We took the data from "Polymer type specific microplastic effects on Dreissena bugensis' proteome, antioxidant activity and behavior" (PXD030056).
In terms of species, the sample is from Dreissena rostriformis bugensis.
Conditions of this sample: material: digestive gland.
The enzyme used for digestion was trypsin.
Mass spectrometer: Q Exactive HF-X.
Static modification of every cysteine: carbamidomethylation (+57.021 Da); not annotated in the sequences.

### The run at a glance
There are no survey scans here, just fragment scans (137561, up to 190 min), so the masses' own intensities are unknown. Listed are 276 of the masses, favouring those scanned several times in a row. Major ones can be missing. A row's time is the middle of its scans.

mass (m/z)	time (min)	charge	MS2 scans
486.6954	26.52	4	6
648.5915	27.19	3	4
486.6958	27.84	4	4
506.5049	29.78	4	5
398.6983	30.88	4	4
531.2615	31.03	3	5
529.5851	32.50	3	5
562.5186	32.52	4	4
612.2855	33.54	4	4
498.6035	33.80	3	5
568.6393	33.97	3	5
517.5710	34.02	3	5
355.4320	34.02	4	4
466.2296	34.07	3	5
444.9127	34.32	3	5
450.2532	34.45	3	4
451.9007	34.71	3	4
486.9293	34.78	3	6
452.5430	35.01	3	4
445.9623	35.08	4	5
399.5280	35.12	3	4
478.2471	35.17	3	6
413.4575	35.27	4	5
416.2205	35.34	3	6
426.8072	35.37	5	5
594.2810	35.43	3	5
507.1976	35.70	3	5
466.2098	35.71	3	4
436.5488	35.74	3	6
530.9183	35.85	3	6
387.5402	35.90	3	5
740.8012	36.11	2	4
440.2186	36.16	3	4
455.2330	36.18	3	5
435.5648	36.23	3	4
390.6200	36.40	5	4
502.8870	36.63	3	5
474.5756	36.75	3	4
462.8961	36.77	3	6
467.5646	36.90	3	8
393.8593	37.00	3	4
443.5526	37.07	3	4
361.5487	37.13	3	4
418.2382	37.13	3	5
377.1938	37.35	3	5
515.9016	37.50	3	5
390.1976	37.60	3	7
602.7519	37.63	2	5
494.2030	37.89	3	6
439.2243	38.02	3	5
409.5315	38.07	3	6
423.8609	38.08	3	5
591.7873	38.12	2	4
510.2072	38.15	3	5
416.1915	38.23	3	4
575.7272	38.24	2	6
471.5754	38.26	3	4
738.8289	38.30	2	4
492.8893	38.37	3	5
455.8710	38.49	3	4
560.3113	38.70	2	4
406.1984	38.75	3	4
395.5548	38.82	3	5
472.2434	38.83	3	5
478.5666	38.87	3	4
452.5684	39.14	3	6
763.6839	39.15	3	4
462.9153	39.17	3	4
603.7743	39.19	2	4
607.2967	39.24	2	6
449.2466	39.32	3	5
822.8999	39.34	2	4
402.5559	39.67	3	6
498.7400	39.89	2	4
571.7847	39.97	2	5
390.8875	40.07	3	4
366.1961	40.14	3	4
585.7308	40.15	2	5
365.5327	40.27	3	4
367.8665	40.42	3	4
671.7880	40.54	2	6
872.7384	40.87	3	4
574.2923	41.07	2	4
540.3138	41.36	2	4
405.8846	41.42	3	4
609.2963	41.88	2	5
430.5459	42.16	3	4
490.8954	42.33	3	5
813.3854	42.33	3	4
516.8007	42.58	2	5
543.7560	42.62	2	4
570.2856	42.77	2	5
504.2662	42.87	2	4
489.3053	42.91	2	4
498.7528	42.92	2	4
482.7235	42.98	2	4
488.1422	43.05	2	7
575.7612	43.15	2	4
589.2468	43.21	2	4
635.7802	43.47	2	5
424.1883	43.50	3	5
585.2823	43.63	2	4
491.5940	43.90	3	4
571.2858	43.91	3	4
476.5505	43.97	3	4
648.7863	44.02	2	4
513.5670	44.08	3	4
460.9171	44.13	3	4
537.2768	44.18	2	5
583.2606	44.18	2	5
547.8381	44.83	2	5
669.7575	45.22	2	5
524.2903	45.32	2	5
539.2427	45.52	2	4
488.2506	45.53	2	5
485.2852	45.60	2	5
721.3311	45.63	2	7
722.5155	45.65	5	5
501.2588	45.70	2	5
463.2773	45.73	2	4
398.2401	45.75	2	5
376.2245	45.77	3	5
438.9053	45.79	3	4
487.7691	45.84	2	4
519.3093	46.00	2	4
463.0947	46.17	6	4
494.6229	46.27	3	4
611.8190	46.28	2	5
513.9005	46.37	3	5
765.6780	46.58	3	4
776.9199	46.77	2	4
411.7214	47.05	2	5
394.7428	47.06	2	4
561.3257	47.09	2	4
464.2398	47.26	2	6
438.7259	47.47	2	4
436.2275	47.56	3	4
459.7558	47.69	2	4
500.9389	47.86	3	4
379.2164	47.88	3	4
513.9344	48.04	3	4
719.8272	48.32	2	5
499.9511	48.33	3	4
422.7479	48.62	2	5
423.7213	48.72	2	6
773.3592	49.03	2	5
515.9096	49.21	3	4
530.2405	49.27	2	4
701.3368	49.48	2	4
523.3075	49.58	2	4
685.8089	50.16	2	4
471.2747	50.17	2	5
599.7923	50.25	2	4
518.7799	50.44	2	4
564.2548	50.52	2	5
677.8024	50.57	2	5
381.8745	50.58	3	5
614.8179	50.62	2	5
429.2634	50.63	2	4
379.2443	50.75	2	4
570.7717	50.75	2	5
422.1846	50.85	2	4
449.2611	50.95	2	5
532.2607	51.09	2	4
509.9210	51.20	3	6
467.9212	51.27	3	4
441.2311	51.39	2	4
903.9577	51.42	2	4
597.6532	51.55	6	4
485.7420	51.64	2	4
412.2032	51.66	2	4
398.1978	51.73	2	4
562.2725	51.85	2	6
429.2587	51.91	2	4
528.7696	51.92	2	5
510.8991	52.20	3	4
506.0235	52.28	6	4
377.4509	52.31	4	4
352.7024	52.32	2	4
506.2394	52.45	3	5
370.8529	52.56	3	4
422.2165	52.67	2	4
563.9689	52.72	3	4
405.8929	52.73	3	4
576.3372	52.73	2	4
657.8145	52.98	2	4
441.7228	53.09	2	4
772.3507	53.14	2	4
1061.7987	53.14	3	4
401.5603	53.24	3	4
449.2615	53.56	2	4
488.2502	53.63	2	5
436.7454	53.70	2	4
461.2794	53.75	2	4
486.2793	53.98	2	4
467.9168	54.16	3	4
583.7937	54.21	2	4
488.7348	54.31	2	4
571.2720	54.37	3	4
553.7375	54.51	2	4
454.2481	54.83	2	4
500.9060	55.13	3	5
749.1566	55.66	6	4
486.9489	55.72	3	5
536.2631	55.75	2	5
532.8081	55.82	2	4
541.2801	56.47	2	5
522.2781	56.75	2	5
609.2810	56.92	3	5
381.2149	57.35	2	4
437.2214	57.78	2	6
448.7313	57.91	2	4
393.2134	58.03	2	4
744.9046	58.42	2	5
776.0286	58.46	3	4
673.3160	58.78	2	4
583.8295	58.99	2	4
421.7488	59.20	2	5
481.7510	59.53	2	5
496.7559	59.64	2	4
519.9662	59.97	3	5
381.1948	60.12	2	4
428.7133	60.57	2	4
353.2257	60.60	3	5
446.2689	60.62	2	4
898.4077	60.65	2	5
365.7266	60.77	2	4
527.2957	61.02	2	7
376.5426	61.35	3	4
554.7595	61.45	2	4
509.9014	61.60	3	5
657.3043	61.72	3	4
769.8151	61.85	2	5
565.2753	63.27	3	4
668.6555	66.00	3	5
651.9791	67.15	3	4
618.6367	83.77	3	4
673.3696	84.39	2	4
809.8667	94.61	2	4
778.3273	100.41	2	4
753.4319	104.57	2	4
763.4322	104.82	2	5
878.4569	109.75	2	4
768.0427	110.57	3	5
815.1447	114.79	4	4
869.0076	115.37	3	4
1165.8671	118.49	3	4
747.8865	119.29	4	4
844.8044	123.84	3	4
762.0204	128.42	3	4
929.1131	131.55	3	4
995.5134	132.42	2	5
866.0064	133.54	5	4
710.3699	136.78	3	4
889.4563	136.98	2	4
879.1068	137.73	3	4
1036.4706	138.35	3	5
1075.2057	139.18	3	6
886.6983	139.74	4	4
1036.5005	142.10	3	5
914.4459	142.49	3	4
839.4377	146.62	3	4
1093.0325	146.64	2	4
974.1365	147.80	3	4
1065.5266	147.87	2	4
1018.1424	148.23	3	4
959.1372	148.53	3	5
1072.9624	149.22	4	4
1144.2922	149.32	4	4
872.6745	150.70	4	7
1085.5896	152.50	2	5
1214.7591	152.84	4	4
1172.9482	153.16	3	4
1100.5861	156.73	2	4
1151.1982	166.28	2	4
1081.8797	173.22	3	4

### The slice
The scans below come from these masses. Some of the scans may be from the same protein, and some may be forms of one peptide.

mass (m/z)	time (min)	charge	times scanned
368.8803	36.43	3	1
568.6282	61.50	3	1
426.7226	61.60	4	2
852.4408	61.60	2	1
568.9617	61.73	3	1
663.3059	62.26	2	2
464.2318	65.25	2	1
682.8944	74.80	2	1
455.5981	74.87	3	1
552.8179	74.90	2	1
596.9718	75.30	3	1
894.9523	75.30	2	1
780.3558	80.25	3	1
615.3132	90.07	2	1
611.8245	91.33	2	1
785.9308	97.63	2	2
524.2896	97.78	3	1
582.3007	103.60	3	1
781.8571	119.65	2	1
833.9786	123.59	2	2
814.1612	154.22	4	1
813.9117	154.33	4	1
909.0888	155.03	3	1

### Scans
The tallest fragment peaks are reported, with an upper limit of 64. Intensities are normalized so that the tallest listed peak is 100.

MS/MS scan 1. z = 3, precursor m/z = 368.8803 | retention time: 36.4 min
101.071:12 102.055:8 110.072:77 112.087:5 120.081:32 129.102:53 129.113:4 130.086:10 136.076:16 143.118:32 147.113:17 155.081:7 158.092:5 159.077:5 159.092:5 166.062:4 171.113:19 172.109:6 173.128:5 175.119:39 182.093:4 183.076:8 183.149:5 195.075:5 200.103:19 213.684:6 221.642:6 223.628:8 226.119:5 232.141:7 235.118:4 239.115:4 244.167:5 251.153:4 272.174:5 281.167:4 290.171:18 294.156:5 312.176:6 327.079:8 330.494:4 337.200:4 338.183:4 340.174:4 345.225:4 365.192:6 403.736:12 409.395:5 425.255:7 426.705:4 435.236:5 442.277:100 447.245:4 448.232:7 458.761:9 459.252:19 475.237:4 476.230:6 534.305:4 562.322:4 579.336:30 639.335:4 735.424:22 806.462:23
Hits:
#1 VAQAGVHPLGR | confident
Protein: Ketoreductase domain-containing protein (DPMN_145135, A0A9D4IX74, Dreissena polymorpha)
Peaks accounted for: 101.071 -> immonium Q, 110.072 -> immonium H, 112.087 -> immonium R-NH3, 129.113 -> immonium R, 143.118 -> a2, 158.092 -> y1-NH3, 171.113 -> b2, 172.109 -> internal-AQ-CO, 175.119 -> y1, 200.103 -> internal-AQ, 221.642 -> y4++, 232.141 -> y2, 235.118 -> internal-HP, 290.171 -> y5++, 294.156 -> internal-GVH, 345.225 -> y3, 365.192 -> internal-AGVH, 403.736 -> y8++, 425.255 -> y4-NH3, 442.277 -> y4, 459.252 -> y9-NH3++, 579.336 -> y5, 735.424 -> y7, 806.462 -> y8

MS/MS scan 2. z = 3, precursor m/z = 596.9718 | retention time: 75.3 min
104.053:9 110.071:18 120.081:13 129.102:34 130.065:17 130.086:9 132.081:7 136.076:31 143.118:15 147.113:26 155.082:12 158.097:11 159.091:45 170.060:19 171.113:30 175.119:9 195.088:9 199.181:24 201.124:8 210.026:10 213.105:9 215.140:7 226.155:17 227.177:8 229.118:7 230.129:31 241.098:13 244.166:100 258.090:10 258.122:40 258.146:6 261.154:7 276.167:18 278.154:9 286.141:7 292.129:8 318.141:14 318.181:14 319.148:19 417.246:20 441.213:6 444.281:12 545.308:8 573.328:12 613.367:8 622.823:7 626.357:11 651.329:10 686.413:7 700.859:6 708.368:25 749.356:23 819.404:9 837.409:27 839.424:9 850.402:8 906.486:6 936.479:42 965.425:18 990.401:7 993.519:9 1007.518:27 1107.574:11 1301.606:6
Hits:
#1 LGSMVGHNSGYIQ[+0.9840]SLPK | confident
Protein: Nucleosome assembly protein 1-like 1 (DPMN_000797, A0A9D4RQ98, Dreissena polymorpha)
Peaks accounted for: 104.053 -> immonium M, 110.071 -> immonium H, 129.102 -> y1-H2O, 130.086 -> y1-NH3, 136.076 -> immonium Y, 143.118 -> a2, 147.113 -> y1, 171.113 -> b2, 226.155 -> y2-H2O, 244.166 -> y2, 258.146 -> b3, 444.281 -> y4, 573.328 -> y5, 622.823 -> y11++, 651.329 -> y12++, 686.413 -> y6, 700.859 -> y13++, 906.486 -> y8, 993.519 -> y9, 1107.574 -> y10

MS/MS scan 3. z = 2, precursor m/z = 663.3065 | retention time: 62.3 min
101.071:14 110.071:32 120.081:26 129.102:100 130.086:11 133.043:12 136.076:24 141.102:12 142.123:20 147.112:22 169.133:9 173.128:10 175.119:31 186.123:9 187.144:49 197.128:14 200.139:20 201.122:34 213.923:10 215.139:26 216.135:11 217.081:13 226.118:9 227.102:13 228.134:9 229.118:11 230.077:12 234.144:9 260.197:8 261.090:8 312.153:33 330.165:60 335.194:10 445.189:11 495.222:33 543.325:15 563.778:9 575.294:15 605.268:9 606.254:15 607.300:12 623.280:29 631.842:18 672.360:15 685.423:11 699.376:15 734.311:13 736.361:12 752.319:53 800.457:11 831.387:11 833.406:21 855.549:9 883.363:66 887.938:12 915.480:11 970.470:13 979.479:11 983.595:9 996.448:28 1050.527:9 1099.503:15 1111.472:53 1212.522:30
Hits: no reliable match

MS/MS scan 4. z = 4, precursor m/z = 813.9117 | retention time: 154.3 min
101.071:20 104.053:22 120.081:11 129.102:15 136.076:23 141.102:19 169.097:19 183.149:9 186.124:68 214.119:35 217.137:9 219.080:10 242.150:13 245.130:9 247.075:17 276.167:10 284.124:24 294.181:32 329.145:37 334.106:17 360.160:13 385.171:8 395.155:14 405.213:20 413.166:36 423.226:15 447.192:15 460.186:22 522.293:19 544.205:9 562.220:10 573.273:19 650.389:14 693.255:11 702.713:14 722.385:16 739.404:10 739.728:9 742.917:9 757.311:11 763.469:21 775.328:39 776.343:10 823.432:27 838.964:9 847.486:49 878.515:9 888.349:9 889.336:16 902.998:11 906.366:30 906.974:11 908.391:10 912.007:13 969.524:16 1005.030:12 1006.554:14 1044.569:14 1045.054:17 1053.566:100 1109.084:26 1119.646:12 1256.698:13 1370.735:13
Hits:
#1 NVDMLSDMIQPADEPILNHLQDIKVEFK | confident
Protein: Nucleosome assembly protein 1-like 1 (DPMN_000797, A0A9D4RQ98, Dreissena polymorpha)
Peaks accounted for: 101.071 -> immonium Q, 104.053 -> immonium M, 120.081 -> immonium F, 129.102 -> y1-H2O, 141.102 -> internal-PA-CO, 169.097 -> internal-PA, 186.124 -> a2, 214.119 -> b2, 217.137 -> internal-ML-CO, 219.080 -> internal-DM-CO, 242.150 -> internal-IQ, 245.130 -> internal-ML, 247.075 -> internal-DM, 284.124 -> internal-PAD, 294.181 -> y2, 329.145 -> b3, 334.106 -> internal-SDM, 360.160 -> internal-DML, 405.213 -> y3-H2O, 413.166 -> internal-PADE, 423.226 -> y3, 447.192 -> internal-DMLS, 460.186 -> b4, 522.293 -> y4, 573.273 -> b5, 650.389 -> y5, 702.713 -> y18+++, 757.311 -> b7-H2O, 763.469 -> y6, 775.328 -> b7, 838.964 -> y14-NH3++, 847.486 -> y14++, 888.349 -> b8-H2O, 889.336 -> b8-NH3, 902.998 -> y15-H2O++, 906.366 -> b8, 912.007 -> y15++, 969.524 -> y16++, 1005.030 -> y17++, 1006.554 -> y8, 1044.569 -> y18-H2O++, 1045.054 -> y18-NH3++, 1053.566 -> y18++, 1109.084 -> y19-NH3++, 1119.646 -> y9, 1256.698 -> y10, 1370.735 -> y11

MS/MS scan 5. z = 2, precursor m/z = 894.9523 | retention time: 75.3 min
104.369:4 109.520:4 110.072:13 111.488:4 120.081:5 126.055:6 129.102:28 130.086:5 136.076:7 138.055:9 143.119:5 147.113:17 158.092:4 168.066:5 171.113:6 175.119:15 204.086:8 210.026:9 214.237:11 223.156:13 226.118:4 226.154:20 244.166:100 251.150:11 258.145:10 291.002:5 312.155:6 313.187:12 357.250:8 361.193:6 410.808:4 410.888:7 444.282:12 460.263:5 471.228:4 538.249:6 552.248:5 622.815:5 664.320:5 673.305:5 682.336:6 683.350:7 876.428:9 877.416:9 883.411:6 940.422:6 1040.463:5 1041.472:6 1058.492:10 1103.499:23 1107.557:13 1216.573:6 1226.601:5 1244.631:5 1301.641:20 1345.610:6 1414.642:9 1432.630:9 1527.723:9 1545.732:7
The same neutral mass as scan 2, in a different charge state and at about the same time. Recurring here: scan 2's b2, b3, y1, y2, y4, y10 and y11++.
Hits:
#1 LGSMVGHNSGYIQ[+0.9840]SLPK | confident
Protein: Nucleosome assembly protein 1-like 1 (DPMN_000797, A0A9D4RQ98, Dreissena polymorpha)
Peaks accounted for: 110.072 -> immonium H, 129.102 -> y1-H2O, 130.086 -> y1-NH3, 136.076 -> immonium Y, 143.119 -> a2, 147.113 -> y1, 171.113 -> b2, 226.154 -> y2-H2O, 244.166 -> y2, 258.145 -> b3, 357.250 -> y3, 444.282 -> y4, 552.248 -> b11++, 622.815 -> y11++, 664.320 -> b7-H2O, 673.305 -> b13++, 682.336 -> b7, 883.411 -> b9, 940.422 -> b10, 1103.499 -> b11, 1107.557 -> y10, 1216.573 -> b12, 1226.601 -> y11-H2O, 1244.631 -> y11, 1301.641 -> y12, 1345.610 -> b13, 1414.642 -> b14-H2O, 1432.630 -> b14, 1527.723 -> b15-H2O, 1545.732 -> b15

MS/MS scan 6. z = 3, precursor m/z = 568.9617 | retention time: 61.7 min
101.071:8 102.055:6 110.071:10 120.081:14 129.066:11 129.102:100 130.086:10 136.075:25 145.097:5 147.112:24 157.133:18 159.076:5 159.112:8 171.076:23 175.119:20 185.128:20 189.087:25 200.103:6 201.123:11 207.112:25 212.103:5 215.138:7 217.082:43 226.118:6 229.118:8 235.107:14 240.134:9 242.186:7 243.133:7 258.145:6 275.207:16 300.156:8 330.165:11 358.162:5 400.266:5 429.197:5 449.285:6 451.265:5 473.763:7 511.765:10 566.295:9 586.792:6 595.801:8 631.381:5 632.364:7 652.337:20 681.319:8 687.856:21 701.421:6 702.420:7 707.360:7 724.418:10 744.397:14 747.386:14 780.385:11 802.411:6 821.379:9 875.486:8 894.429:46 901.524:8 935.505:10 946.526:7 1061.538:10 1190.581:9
Hits:
#1 TDLALEDAKDEVEKK selected as M+1 | confident
Protein: Nucleosome assembly protein 1-like 1 (DPMN_000797, A0A9D4RQ98, Dreissena polymorpha)
Peaks accounted for: 102.055 -> immonium E, 129.102 -> y1-H2O, 130.086 -> y1-NH3, 147.112 -> y1, 189.087 -> a2, 217.082 -> b2, 275.207 -> y2, 300.156 -> internal-DLA, 330.165 -> b3, 358.162 -> internal-LED, 429.197 -> internal-ALED, 473.763 -> y8++, 586.792 -> y10-H2O++, 595.801 -> y10++, 632.364 -> y5, 652.337 -> y11++, 687.856 -> y12++, 744.397 -> y13++, 747.386 -> y6, 875.486 -> y7, 946.526 -> y8, 1061.538 -> y9, 1190.581 -> y10

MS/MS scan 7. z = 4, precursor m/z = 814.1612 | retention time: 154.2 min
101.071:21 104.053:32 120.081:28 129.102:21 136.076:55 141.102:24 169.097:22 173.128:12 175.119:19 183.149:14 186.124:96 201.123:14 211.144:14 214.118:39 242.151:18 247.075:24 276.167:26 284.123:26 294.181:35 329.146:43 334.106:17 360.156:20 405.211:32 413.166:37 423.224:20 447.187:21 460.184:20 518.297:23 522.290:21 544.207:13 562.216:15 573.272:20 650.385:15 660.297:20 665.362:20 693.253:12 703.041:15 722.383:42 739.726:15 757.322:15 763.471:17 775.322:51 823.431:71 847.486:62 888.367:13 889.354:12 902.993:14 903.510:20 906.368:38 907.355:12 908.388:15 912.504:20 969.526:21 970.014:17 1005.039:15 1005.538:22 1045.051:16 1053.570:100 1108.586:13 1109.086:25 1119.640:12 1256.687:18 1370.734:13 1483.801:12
Hits:
#1 NVDMLSDMIQPADEPILNHLQDIKVEFK selected as M+1 | fairly confident
Protein: Nucleosome assembly protein 1-like 1 (DPMN_000797, A0A9D4RQ98, Dreissena polymorpha)
Peaks accounted for: 101.071 -> immonium Q, 104.053 -> immonium M, 120.081 -> immonium F, 129.102 -> y1-H2O, 141.102 -> internal-PA-CO, 169.097 -> internal-PA, 173.128 -> internal-LS-CO, 183.149 -> internal-PI-CO, 186.124 -> a2, 201.123 -> internal-LS, 211.144 -> internal-PI, 214.118 -> b2, 242.151 -> internal-IQ, 247.075 -> internal-DM, 284.123 -> internal-PAD, 294.181 -> y2, 329.146 -> b3, 334.106 -> internal-SDM, 360.156 -> internal-DML, 405.211 -> y3-H2O, 413.166 -> internal-PADE, 423.224 -> y3, 447.187 -> internal-DMLS, 460.184 -> b4, 522.290 -> y4, 573.272 -> b5, 650.385 -> y5, 660.297 -> b6, 757.322 -> b7-H2O, 763.471 -> y6, 775.322 -> b7, 847.486 -> y14++, 888.367 -> b8-H2O, 889.354 -> b8-NH3, 902.993 -> y15-H2O++, 906.368 -> b8, 969.526 -> y16++, 1005.039 -> y17++, 1005.538 -> y17++ M+1, 1045.051 -> y18-NH3++, 1053.570 -> y18++, 1108.586 -> y19-H2O++, 1109.086 -> y19-NH3++, 1119.640 -> y9, 1256.687 -> y10, 1370.734 -> y11, 1483.801 -> y12

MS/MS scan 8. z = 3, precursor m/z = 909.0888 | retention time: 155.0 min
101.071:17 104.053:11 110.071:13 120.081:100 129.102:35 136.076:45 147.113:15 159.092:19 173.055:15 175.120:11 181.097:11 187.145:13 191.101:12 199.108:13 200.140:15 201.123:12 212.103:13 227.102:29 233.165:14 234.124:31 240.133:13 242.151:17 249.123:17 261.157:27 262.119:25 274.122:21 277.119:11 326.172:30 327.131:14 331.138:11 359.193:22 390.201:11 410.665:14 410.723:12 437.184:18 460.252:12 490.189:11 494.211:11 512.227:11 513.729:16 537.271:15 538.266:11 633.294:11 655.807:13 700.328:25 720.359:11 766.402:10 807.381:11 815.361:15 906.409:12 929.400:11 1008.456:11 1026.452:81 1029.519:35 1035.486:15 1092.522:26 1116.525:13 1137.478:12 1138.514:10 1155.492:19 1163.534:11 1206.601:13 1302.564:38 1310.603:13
Hits:
#1 EKDPM[+15.9949]GFTLQFIFEPNDYFENK | confident
Protein: Nucleosome assembly protein 1-like 1 (DPMN_000797, A0A9D4RQ98, Dreissena polymorpha)
Peaks accounted for: 101.071 -> immonium Q, 104.053 -> immonium M, 120.081 -> immonium F, 129.102 -> y1-H2O, 136.076 -> immonium Y, 147.113 -> y1, 212.103 -> internal-PN, 227.102 -> b4-NH3++, 240.133 -> b2-H2O, 242.151 -> internal-LQ, 249.123 -> internal-FT, 261.157 -> y2, 277.119 -> internal-FE, 327.131 -> internal-PND, 390.201 -> y3, 490.189 -> internal-PNDY, 513.729 -> y8++, 537.271 -> y4, 655.807 -> b11++, 700.328 -> y5, 815.361 -> y6, 929.400 -> y7, 1008.456 -> y8-H2O, 1026.452 -> y8, 1035.486 -> b9, 1137.478 -> y9-H2O, 1155.492 -> y9, 1163.534 -> b10, 1302.564 -> y10, 1310.603 -> b11

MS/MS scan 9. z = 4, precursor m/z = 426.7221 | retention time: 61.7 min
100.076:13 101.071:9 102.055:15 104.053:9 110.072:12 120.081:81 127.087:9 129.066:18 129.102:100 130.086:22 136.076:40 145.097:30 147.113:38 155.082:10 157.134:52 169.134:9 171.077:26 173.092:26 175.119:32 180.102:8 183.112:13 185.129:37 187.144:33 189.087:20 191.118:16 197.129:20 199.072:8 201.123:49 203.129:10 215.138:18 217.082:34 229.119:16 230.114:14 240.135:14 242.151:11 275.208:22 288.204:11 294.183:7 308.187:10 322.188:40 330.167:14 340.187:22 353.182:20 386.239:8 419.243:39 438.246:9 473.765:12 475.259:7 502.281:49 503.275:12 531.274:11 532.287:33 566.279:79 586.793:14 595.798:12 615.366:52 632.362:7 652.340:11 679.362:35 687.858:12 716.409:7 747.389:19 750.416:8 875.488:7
Hits:
#1 TDLALEDAKDEVEKK | confident
Protein: Nucleosome assembly protein 1-like 1 (DPMN_000797, A0A9D4RQ98, Dreissena polymorpha)
Peaks accounted for: 102.055 -> immonium E, 129.102 -> y1-H2O, 130.086 -> y1-NH3, 147.113 -> y1, 189.087 -> a2, 199.072 -> b2-H2O, 217.082 -> b2, 275.208 -> y2, 330.167 -> b3, 386.239 -> y3-H2O, 438.246 -> y7++, 473.765 -> y8++, 531.274 -> y9++, 586.793 -> y10-H2O++, 595.798 -> y10++, 632.362 -> y5, 652.340 -> y11++, 687.858 -> y12++, 747.389 -> y6, 875.488 -> y7

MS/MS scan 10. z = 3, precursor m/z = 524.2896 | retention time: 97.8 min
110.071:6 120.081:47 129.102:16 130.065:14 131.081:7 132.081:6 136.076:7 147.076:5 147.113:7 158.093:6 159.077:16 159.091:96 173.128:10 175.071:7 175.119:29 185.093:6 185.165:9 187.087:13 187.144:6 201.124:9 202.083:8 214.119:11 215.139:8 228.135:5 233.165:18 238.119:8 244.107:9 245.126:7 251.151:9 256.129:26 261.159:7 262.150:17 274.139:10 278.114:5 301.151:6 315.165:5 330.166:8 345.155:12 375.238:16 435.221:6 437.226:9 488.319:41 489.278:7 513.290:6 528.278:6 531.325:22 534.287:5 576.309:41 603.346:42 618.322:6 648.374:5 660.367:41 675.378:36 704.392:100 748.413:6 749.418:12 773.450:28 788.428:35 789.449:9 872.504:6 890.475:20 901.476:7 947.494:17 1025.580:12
Hits:
#1 VNSINPGTIVSNISR | confident
Protein: Ketoreductase domain-containing protein (DPMN_145135, A0A9D4IX74, Dreissena polymorpha)
Peaks accounted for: 158.093 -> y1-NH3, 175.119 -> y1, 214.119 -> b2, 245.126 -> y2-NH3, 262.150 -> y2, 301.151 -> b3, 375.238 -> y3, 489.278 -> y4, 513.290 -> y10-H2O++, 528.278 -> b5, 576.309 -> y5, 675.378 -> y6, 1025.580 -> y10-H2O
Likely also present: SSVLESLVGR, 2+, precursor 523.80. Ions: 175.071 -> b2, 274.139 -> b3, 531.325 -> y5, 660.367 -> y6, 773.450 -> y7

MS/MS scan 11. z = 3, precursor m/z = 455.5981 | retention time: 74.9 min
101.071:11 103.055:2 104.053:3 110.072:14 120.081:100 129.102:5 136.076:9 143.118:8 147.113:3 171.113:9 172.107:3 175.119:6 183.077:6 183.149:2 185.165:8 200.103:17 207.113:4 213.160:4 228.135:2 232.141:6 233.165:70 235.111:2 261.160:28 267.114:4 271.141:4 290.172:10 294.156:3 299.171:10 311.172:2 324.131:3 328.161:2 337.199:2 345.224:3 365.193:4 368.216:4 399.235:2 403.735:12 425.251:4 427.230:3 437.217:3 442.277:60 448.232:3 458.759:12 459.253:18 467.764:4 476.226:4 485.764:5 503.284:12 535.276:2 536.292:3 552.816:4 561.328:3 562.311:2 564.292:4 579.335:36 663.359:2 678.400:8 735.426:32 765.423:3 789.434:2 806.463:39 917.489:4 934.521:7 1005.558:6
Relative to scan 1, this peptide measures about 260.15 Da heavier. Recurring here: that scan's y2, y3, y4, y5, y5++, y7, y8 and y8++.
Hits:
#1 FLVAQAGVHPLGR | confident
Protein: Ketoreductase domain-containing protein (DPMN_145135, A0A9D4IX74, Dreissena polymorpha)
Peaks accounted for: 101.071 -> immonium Q, 110.072 -> immonium H, 120.081 -> immonium F, 143.118 -> internal-VA-CO, 171.113 -> internal-VA, 172.107 -> internal-AQ-CO, 175.119 -> y1, 185.165 -> internal-LV-CO, 200.103 -> internal-AQ, 213.160 -> internal-LV, 228.135 -> internal-AGV, 232.141 -> y2, 233.165 -> a2, 261.160 -> b2, 271.141 -> internal-AQA, 290.172 -> y5++, 294.156 -> internal-GVH, 299.171 -> internal-VAQ, 328.161 -> internal-AQAG, 345.224 -> y3, 365.193 -> internal-AGVH, 368.216 -> y7++, 403.735 -> y8++, 425.251 -> y4-NH3, 442.277 -> y4, 459.253 -> y9-NH3++, 467.764 -> y9++, 503.284 -> y10++, 552.816 -> y11++, 562.311 -> y5-NH3, 579.335 -> y5, 678.400 -> y6, 735.426 -> y7, 789.434 -> y8-NH3, 806.463 -> y8, 917.489 -> y9-NH3, 934.521 -> y9, 1005.558 -> y10

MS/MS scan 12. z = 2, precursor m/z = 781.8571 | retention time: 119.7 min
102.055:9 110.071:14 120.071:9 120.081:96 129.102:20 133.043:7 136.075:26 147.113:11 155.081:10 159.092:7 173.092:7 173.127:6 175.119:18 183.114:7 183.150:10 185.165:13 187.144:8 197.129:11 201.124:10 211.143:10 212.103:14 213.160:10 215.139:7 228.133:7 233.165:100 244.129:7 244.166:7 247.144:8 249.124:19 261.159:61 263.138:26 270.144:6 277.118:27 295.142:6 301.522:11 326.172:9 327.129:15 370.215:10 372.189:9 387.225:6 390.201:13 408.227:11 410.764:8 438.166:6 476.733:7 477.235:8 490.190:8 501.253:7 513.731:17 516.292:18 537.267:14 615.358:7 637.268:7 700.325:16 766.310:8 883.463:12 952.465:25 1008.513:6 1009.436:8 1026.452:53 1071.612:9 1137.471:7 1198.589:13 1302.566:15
Against scan 8, this peptide measures about 1162.54 Da lighter. Shared peaks include scan 8's y1, y3, y5 and y8++.
Hits:
#1 FIFEPNDYFENK | confident
Protein: Nucleosome assembly protein 1-like 1 (DPMN_000797, A0A9D4RQ98, Dreissena polymorpha)
Peaks accounted for: 102.055 -> immonium E, 120.081 -> immonium F, 129.102 -> y1-H2O, 136.075 -> immonium Y, 147.113 -> y1, 212.103 -> internal-PN, 233.165 -> a2, 244.129 -> y2-NH3, 249.124 -> internal-FE-CO, 261.159 -> b2, 277.118 -> internal-FE, 327.129 -> internal-PND, 372.189 -> y3-H2O, 390.201 -> y3, 408.227 -> b3, 490.190 -> internal-PNDY, 513.731 -> y8++, 537.267 -> b4, 700.325 -> y5, 1009.436 -> b8-NH3, 1026.452 -> b8, 1137.471 -> y9-H2O, 1302.566 -> b10

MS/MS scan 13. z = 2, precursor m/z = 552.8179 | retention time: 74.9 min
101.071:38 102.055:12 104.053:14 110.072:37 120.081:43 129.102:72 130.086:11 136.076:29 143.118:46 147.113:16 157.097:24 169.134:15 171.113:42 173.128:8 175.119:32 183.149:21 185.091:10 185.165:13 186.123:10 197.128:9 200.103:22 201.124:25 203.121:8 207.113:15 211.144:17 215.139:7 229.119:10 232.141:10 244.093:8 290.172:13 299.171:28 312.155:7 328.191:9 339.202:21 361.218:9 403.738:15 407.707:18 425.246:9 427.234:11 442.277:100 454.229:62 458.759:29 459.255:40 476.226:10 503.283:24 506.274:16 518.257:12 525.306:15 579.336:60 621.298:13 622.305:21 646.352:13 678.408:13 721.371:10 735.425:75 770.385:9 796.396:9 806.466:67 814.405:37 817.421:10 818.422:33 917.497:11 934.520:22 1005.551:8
The same neutral mass as scan 1, in a different charge state, but 38 min later. Recurring here: that scan's y1, y2, y4, y5, y5++, y7, y8 and y8++.
Hits:
#1 VAQAGVHPLGR | confident
Protein: Ketoreductase domain-containing protein (DPMN_145135, A0A9D4IX74, Dreissena polymorpha)
Peaks accounted for: 101.071 -> immonium Q, 110.072 -> immonium H, 129.102 -> internal-GV-CO, 143.118 -> a2, 157.097 -> internal-GV, 171.113 -> b2, 175.119 -> y1, 183.149 -> internal-PL-CO, 200.103 -> internal-AQ, 211.144 -> internal-PL, 232.141 -> y2, 290.172 -> y5++, 299.171 -> b3, 403.738 -> y8++, 425.246 -> y4-NH3, 427.234 -> b5, 442.277 -> y4, 459.255 -> y9-NH3++, 503.283 -> y10++, 579.336 -> y5, 678.408 -> y6, 735.425 -> y7, 806.466 -> y8, 917.497 -> y9-NH3, 934.520 -> y9, 1005.551 -> y10

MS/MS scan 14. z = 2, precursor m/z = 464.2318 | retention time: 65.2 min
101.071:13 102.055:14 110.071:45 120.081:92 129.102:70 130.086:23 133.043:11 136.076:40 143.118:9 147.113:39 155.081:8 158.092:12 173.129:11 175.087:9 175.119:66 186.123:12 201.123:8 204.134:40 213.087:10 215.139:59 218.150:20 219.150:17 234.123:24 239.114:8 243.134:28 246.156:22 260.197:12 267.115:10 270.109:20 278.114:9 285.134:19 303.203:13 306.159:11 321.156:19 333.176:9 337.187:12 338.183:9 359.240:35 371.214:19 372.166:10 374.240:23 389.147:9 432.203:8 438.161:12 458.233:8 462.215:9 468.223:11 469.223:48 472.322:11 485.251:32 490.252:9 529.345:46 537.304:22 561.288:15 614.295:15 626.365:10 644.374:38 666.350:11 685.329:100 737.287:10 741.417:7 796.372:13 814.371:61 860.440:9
Hits:
#1 IEAEFYR | confident
Protein: Nucleosome assembly protein 1-like 1 (DPMN_000797, A0A9D4RQ98, Dreissena polymorpha)
Peaks accounted for: 102.055 -> immonium E, 120.081 -> immonium F, 136.076 -> immonium Y, 158.092 -> y1-NH3, 175.119 -> y1, 215.139 -> a2, 243.134 -> b2, 321.156 -> y2-NH3, 338.183 -> y2, 468.223 -> y3-NH3, 485.251 -> y3, 614.295 -> y4, 685.329 -> y5, 796.372 -> y6-H2O, 814.371 -> y6

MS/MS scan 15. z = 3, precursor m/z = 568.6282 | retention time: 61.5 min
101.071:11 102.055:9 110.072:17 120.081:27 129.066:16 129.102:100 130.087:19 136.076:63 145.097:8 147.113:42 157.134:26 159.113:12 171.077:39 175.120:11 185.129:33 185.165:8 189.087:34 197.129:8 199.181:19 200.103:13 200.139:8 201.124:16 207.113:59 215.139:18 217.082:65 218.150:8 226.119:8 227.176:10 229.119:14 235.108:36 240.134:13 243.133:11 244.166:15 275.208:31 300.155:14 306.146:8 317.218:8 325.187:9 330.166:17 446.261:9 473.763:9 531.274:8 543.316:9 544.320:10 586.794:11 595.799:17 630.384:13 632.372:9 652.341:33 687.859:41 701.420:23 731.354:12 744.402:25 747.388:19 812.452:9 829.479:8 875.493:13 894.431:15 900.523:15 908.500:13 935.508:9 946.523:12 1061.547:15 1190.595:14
Same neutral mass as scan 9, in a different charge state and at about the same time. The peaks in common include that scan's y1, y2, y6, y8++, y9++, y10++, y11++ and y12++.
Hits:
#1 TDLALEDAKDEVEKK | confident
Protein: Nucleosome assembly protein 1-like 1 (DPMN_000797, A0A9D4RQ98, Dreissena polymorpha)
Peaks accounted for: 102.055 -> immonium E, 129.102 -> y1-H2O, 130.087 -> y1-NH3, 147.113 -> y1, 189.087 -> a2, 217.082 -> b2, 275.208 -> y2, 300.155 -> internal-DLA, 330.166 -> b3, 473.763 -> y8++, 531.274 -> y9++, 586.794 -> y10-H2O++, 595.799 -> y10++, 652.341 -> y11++, 687.859 -> y12++, 744.402 -> y13++, 747.388 -> y6, 946.523 -> y8, 1061.547 -> y9, 1190.595 -> y10

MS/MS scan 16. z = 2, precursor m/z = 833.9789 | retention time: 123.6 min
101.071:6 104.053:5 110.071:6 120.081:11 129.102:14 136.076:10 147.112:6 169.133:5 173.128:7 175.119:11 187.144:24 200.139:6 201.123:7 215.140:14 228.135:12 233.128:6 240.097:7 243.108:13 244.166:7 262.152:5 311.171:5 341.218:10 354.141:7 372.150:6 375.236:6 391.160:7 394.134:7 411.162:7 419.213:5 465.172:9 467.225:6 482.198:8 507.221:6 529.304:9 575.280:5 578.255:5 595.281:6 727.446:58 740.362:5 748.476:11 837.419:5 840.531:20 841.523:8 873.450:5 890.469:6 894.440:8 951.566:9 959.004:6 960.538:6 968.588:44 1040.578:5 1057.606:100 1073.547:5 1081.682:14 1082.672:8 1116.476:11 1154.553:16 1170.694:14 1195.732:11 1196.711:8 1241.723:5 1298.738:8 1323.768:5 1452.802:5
Hits:
#1 TIEQNIQLPAALLSR | confident
Protein: DNA replication licensing factor MCM7 (MCM7, A0A9D4FU75, Dreissena polymorpha)
Peaks accounted for: 101.071 -> immonium Q, 175.119 -> y1, 187.144 -> a2, 215.140 -> b2, 262.152 -> y2, 354.141 -> internal-EQN-H2O, 372.150 -> internal-EQN, 375.236 -> y3, 727.446 -> y7, 840.531 -> y8, 951.566 -> y9-NH3, 968.588 -> y9, 1081.682 -> y10, 1195.732 -> y11, 1323.768 -> y12, 1452.802 -> y13

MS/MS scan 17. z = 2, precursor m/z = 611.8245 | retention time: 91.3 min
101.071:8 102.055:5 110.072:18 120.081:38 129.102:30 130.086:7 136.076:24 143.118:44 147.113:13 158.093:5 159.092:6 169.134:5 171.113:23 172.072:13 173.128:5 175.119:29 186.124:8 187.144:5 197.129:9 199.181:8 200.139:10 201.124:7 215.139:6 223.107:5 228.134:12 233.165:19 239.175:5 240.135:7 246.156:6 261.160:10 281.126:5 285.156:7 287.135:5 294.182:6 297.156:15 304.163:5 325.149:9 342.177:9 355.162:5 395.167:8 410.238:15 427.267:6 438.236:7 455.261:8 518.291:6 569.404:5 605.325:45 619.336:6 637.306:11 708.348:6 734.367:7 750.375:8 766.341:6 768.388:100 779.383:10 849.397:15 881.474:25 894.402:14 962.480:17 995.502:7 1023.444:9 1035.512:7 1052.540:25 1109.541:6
Hits:
#1 INNIQTQTYK | confident
Protein: Uncharacterized protein (DPMN_159725, A0A9D4IRY8, Dreissena polymorpha)
Peaks accounted for: 101.071 -> immonium Q, 129.102 -> y1-H2O, 130.086 -> y1-NH3, 136.076 -> immonium Y, 147.113 -> y1, 200.139 -> a2, 228.134 -> b2, 325.149 -> b3-NH3, 342.177 -> b3, 427.267 -> a4, 438.236 -> b4-NH3, 455.261 -> b4, 750.375 -> y6-H2O, 768.388 -> y6, 881.474 -> y7

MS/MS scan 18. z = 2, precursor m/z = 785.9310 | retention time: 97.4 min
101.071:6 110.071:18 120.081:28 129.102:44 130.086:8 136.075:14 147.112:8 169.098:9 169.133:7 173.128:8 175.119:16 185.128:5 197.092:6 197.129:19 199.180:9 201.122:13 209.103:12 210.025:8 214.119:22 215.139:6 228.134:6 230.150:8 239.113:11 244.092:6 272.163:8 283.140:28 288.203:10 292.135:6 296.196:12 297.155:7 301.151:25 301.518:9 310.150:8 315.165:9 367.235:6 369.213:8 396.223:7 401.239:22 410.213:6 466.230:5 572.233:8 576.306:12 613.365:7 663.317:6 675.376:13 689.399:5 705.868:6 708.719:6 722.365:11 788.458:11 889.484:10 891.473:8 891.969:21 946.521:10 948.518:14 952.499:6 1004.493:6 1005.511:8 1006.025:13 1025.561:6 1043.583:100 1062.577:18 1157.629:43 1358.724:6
Same neutral mass as scan 10, in a different charge state and at about the same time. Recurring here: scan 10's b2, b3, y1, y5 and y6.
Hits:
#1 VNSINPGTIVSNISR | confident
Protein: Ketoreductase domain-containing protein (DPMN_145135, A0A9D4IX74, Dreissena polymorpha)
Peaks accounted for: 175.119 -> y1, 197.092 -> b2-NH3, 214.119 -> b2, 283.140 -> b3-H2O, 297.155 -> internal-NSI-H2O, 301.151 -> b3, 315.165 -> internal-NSI, 369.213 -> internal-PGTI, 396.223 -> b4-H2O, 401.239 -> internal-TIVS, 576.306 -> y5, 675.376 -> y6, 788.458 -> y7, 946.521 -> y9, 1025.561 -> y10-H2O, 1043.583 -> y10, 1157.629 -> y11

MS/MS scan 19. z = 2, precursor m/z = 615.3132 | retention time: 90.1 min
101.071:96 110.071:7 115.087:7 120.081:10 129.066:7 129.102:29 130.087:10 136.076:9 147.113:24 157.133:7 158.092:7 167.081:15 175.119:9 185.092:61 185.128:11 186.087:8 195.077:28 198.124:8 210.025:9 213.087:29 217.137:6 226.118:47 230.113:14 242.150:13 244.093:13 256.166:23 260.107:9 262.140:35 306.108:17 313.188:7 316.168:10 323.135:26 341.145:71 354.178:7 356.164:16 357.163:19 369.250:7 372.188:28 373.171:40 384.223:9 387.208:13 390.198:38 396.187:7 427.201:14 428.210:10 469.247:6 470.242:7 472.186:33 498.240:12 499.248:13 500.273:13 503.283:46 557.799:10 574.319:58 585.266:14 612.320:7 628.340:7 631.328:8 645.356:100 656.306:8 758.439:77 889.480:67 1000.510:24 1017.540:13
Hits:
#1 DPQMLAALQDK | confident
Protein: Nucleosome assembly protein 1-like 1 (DPMN_000797, A0A9D4RQ98, Dreissena polymorpha)
Peaks accounted for: 101.071 -> immonium Q, 129.102 -> y1-H2O, 130.087 -> y1-NH3, 147.113 -> y1, 157.133 -> internal-LA-CO, 185.092 -> a2, 185.128 -> internal-LA, 195.077 -> b2-H2O, 198.124 -> internal-PQ-CO, 213.087 -> b2, 226.118 -> internal-PQ, 242.150 -> internal-LQ, 244.093 -> internal-QD, 256.166 -> internal-LAA, 260.107 -> internal-QM, 262.140 -> y2, 313.188 -> internal-ALQ, 316.168 -> internal-MLA, 323.135 -> b3-H2O, 341.145 -> b3, 369.250 -> internal-LAAL, 372.188 -> y3-H2O, 373.171 -> y3-NH3, 384.223 -> internal-AALQ, 387.208 -> internal-MLAA, 390.198 -> y3, 428.210 -> internal-ALQD, 470.242 -> internal-PQML, 472.186 -> b4, 500.273 -> y9-H2O++, 503.283 -> y4, 557.799 -> y10++, 574.319 -> y5, 585.266 -> b5, 612.320 -> internal-PQMLAA, 645.356 -> y6, 656.306 -> b6, 758.439 -> y7, 889.480 -> y8, 1000.510 -> y9-NH3, 1017.540 -> y9

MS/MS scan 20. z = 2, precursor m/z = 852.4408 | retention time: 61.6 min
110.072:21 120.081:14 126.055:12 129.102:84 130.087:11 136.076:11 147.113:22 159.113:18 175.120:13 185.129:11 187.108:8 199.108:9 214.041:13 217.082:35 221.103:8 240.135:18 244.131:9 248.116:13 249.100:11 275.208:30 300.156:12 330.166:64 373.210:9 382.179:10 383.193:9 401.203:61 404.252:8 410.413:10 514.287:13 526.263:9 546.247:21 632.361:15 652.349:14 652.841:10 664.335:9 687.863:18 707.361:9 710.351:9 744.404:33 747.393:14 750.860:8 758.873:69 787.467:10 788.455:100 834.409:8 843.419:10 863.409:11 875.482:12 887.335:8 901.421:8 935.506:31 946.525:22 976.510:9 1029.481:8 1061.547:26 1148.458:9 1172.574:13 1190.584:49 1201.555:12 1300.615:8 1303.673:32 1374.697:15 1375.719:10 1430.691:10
Same neutral mass as scan 15, in a different charge state and at about the same time. The peaks in common include scan 15's y2, y6, y8, y9, y10, y11++, y12++ and y13++.
Hits:
#1 TDLALEDAKDEVEKK | confident
Protein: Nucleosome assembly protein 1-like 1 (DPMN_000797, A0A9D4RQ98, Dreissena polymorpha)
Peaks accounted for: 129.102 -> y1-H2O, 130.087 -> y1-NH3, 147.113 -> y1, 185.129 -> internal-LA, 217.082 -> b2, 244.131 -> internal-KD, 275.208 -> y2, 300.156 -> internal-DLA, 330.166 -> b3, 373.210 -> a4, 383.193 -> b4-H2O, 401.203 -> b4, 404.252 -> y3, 514.287 -> b5, 632.361 -> y5, 652.349 -> y11++, 687.863 -> y12++, 744.404 -> y13++, 747.393 -> y6, 875.482 -> y7, 946.525 -> y8, 1061.547 -> y9, 1172.574 -> y10-H2O, 1190.584 -> y10, 1201.555 -> b11, 1300.615 -> b12, 1303.673 -> y11, 1374.697 -> y12

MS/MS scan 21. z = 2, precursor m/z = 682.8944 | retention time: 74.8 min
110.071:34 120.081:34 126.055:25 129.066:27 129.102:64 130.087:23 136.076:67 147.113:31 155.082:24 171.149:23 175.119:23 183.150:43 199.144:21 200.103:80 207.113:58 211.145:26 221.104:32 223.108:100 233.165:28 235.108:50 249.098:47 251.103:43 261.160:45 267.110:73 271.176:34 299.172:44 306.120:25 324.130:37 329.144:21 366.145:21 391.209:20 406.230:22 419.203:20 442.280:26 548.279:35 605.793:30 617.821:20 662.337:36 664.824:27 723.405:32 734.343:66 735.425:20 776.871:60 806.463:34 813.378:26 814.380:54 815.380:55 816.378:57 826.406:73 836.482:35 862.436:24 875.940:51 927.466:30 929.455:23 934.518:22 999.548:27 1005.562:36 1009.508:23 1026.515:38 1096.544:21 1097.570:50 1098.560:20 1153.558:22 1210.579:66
The same neutral mass as scan 11, in a different charge state and at about the same time. Recurring here: that scan's b2, y1, y4, y7, y8, y9 and y10.
Hits:
#1 FLVAQAGVHPLGR | fairly confident
Protein: Ketoreductase domain-containing protein (DPMN_145135, A0A9D4IX74, Dreissena polymorpha)
Peaks accounted for: 110.071 -> immonium H, 120.081 -> immonium F, 175.119 -> y1, 233.165 -> a2, 261.160 -> b2, 442.280 -> y4, 735.425 -> y7, 806.463 -> y8, 934.518 -> y9, 1005.562 -> y10

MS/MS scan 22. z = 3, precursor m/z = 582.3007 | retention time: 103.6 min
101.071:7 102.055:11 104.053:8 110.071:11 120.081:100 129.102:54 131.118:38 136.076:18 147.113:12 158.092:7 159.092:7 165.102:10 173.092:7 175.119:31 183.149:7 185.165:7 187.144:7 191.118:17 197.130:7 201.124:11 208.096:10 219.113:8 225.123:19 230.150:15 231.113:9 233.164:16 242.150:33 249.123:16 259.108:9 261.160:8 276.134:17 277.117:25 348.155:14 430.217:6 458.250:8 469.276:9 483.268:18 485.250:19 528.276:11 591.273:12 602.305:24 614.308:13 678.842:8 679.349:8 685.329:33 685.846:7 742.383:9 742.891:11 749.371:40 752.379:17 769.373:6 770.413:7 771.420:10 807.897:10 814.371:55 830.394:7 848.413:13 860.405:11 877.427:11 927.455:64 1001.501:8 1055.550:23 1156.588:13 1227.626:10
Against scan 14, the neutral mass is about 817.43 Da heavier. Recurring here: that scan's y1, y3, y5 and y6.
Hits:
#1 LQFEATKIEAEFYR | confident
Protein: Nucleosome assembly protein 1-like 1 (DPMN_000797, A0A9D4RQ98, Dreissena polymorpha)
Peaks accounted for: 101.071 -> immonium Q, 102.055 -> immonium E, 120.081 -> immonium F, 136.076 -> immonium Y, 158.092 -> y1-NH3, 173.092 -> internal-AT, 175.119 -> y1, 225.123 -> b2-NH3, 230.150 -> internal-TK, 242.150 -> b2, 249.123 -> internal-FE-CO, 259.108 -> internal-FE-H2O, 276.134 -> internal-QF, 277.117 -> internal-FE, 348.155 -> internal-FEA, 485.250 -> y3, 528.276 -> y8++, 678.842 -> y11++, 679.349 -> y11++ M+1, 685.329 -> y5, 752.379 -> y12++, 807.897 -> y13-NH3++, 814.371 -> y6, 927.455 -> y7, 1055.550 -> y8, 1156.588 -> y9, 1227.626 -> y10

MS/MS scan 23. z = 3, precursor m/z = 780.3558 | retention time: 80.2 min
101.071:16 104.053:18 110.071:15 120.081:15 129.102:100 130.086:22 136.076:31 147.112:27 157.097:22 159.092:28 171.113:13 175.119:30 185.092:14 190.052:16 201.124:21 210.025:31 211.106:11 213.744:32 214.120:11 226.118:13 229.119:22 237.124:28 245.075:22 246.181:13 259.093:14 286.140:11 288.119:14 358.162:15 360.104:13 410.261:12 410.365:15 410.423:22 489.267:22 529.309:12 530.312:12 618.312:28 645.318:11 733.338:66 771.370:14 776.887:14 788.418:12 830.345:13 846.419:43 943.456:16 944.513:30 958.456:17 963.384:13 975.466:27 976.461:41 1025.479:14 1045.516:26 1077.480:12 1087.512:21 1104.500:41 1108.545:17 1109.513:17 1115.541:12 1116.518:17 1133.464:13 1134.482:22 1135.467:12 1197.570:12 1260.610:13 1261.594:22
Hits:
#1 MNKTEDDELGVEELDEDQVK selected as M+3 | confident
Protein: DNA replication licensing factor MCM7 (MCM7, A0A9D4FU75, Dreissena polymorpha)
Peaks accounted for: 101.071 -> immonium Q, 104.053 -> immonium M, 129.102 -> y1-H2O, 130.086 -> y1-NH3, 147.112 -> y1, 229.119 -> b4-H2O++, 246.181 -> y2, 286.140 -> internal-GVE, 358.162 -> y6-H2O++, 360.104 -> internal-EDD, 489.267 -> y4, 618.312 -> y5, 733.338 -> y6, 846.419 -> y7, 963.384 -> b8, 975.466 -> y8, 976.461 -> y8 M+1, 1104.500 -> y9, 1133.464 -> b10, 1260.610 -> y11

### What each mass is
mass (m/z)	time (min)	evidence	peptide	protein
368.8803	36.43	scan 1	VAQAGVHPLGR	Ketoreductase domain-containing protein (A0A9D4IX74)
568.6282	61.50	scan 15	TDLALEDAKDEVEKK	Nucleosome assembly protein 1-like 1 (A0A9D4RQ98)
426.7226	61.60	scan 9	TDLALEDAKDEVEKK	Nucleosome assembly protein 1-like 1 (A0A9D4RQ98)
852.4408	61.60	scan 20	TDLALEDAKDEVEKK	Nucleosome assembly protein 1-like 1 (A0A9D4RQ98)
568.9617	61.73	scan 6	TDLALEDAKDEVEKK selected as M+1	Nucleosome assembly protein 1-like 1 (A0A9D4RQ98)
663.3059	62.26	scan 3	unknown	-
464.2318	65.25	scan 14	IEAEFYR	Nucleosome assembly protein 1-like 1 (A0A9D4RQ98)
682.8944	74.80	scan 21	FLVAQAGVHPLGR	Ketoreductase domain-containing protein (A0A9D4IX74)
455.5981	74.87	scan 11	FLVAQAGVHPLGR	Ketoreductase domain-containing protein (A0A9D4IX74)
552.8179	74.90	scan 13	VAQAGVHPLGR	Ketoreductase domain-containing protein (A0A9D4IX74)
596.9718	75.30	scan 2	LGSMVGHNSGYIQ[+0.9840]SLPK	Nucleosome assembly protein 1-like 1 (A0A9D4RQ98)
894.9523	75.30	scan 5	LGSMVGHNSGYIQ[+0.9840]SLPK	Nucleosome assembly protein 1-like 1 (A0A9D4RQ98)
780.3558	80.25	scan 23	MNKTEDDELGVEELDEDQVK selected as M+3	MCM7
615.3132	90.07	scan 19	DPQMLAALQDK	Nucleosome assembly protein 1-like 1 (A0A9D4RQ98)
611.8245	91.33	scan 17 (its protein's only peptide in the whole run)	INNIQTQTYK	Uncharacterized protein (A0A9D4IRY8) (rests on one peptide)
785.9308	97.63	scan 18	VNSINPGTIVSNISR	Ketoreductase domain-containing protein (A0A9D4IX74)
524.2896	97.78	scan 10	VNSINPGTIVSNISR	Ketoreductase domain-containing protein (A0A9D4IX74)
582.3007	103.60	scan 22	LQFEATKIEAEFYR	Nucleosome assembly protein 1-like 1 (A0A9D4RQ98)
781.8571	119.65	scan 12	FIFEPNDYFENK	Nucleosome assembly protein 1-like 1 (A0A9D4RQ98)
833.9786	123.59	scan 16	TIEQNIQLPAALLSR	MCM7
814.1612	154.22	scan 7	NVDMLSDMIQPADEPILNHLQDIKVEFK selected as M+1	Nucleosome assembly protein 1-like 1 (A0A9D4RQ98)
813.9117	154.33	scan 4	NVDMLSDMIQPADEPILNHLQDIKVEFK	Nucleosome assembly protein 1-like 1 (A0A9D4RQ98)
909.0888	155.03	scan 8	EKDPM[+15.9949]GFTLQFIFEPNDYFENK	Nucleosome assembly protein 1-like 1 (A0A9D4RQ98)

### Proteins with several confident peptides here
- Scans 1, 10, 11, 13, 18 and 21: 3 peptides of Ketoreductase domain-containing protein (DPMN_145135, A0A9D4IX74, Dreissena polymorpha). These scans cover residues 182-196 and 211-223 of its 269 residues.
- Scans 2, 4, 5, 6, 7, 8, 9, 12, 14, 15, 19, 20 and 22: 8 peptides of Nucleosome assembly protein 1-like 1 (DPMN_000797, A0A9D4RQ98, Dreissena polymorpha). These scans cover residues 46-73, 85-98, 150-164 and 199-248 of its 409 residues.
- Scans 16 and 23: 2 peptides of DNA replication licensing factor MCM7 (MCM7, A0A9D4FU75, Dreissena polymorpha). These scans cover residues 307-326 and 501-515 of its 722 residues.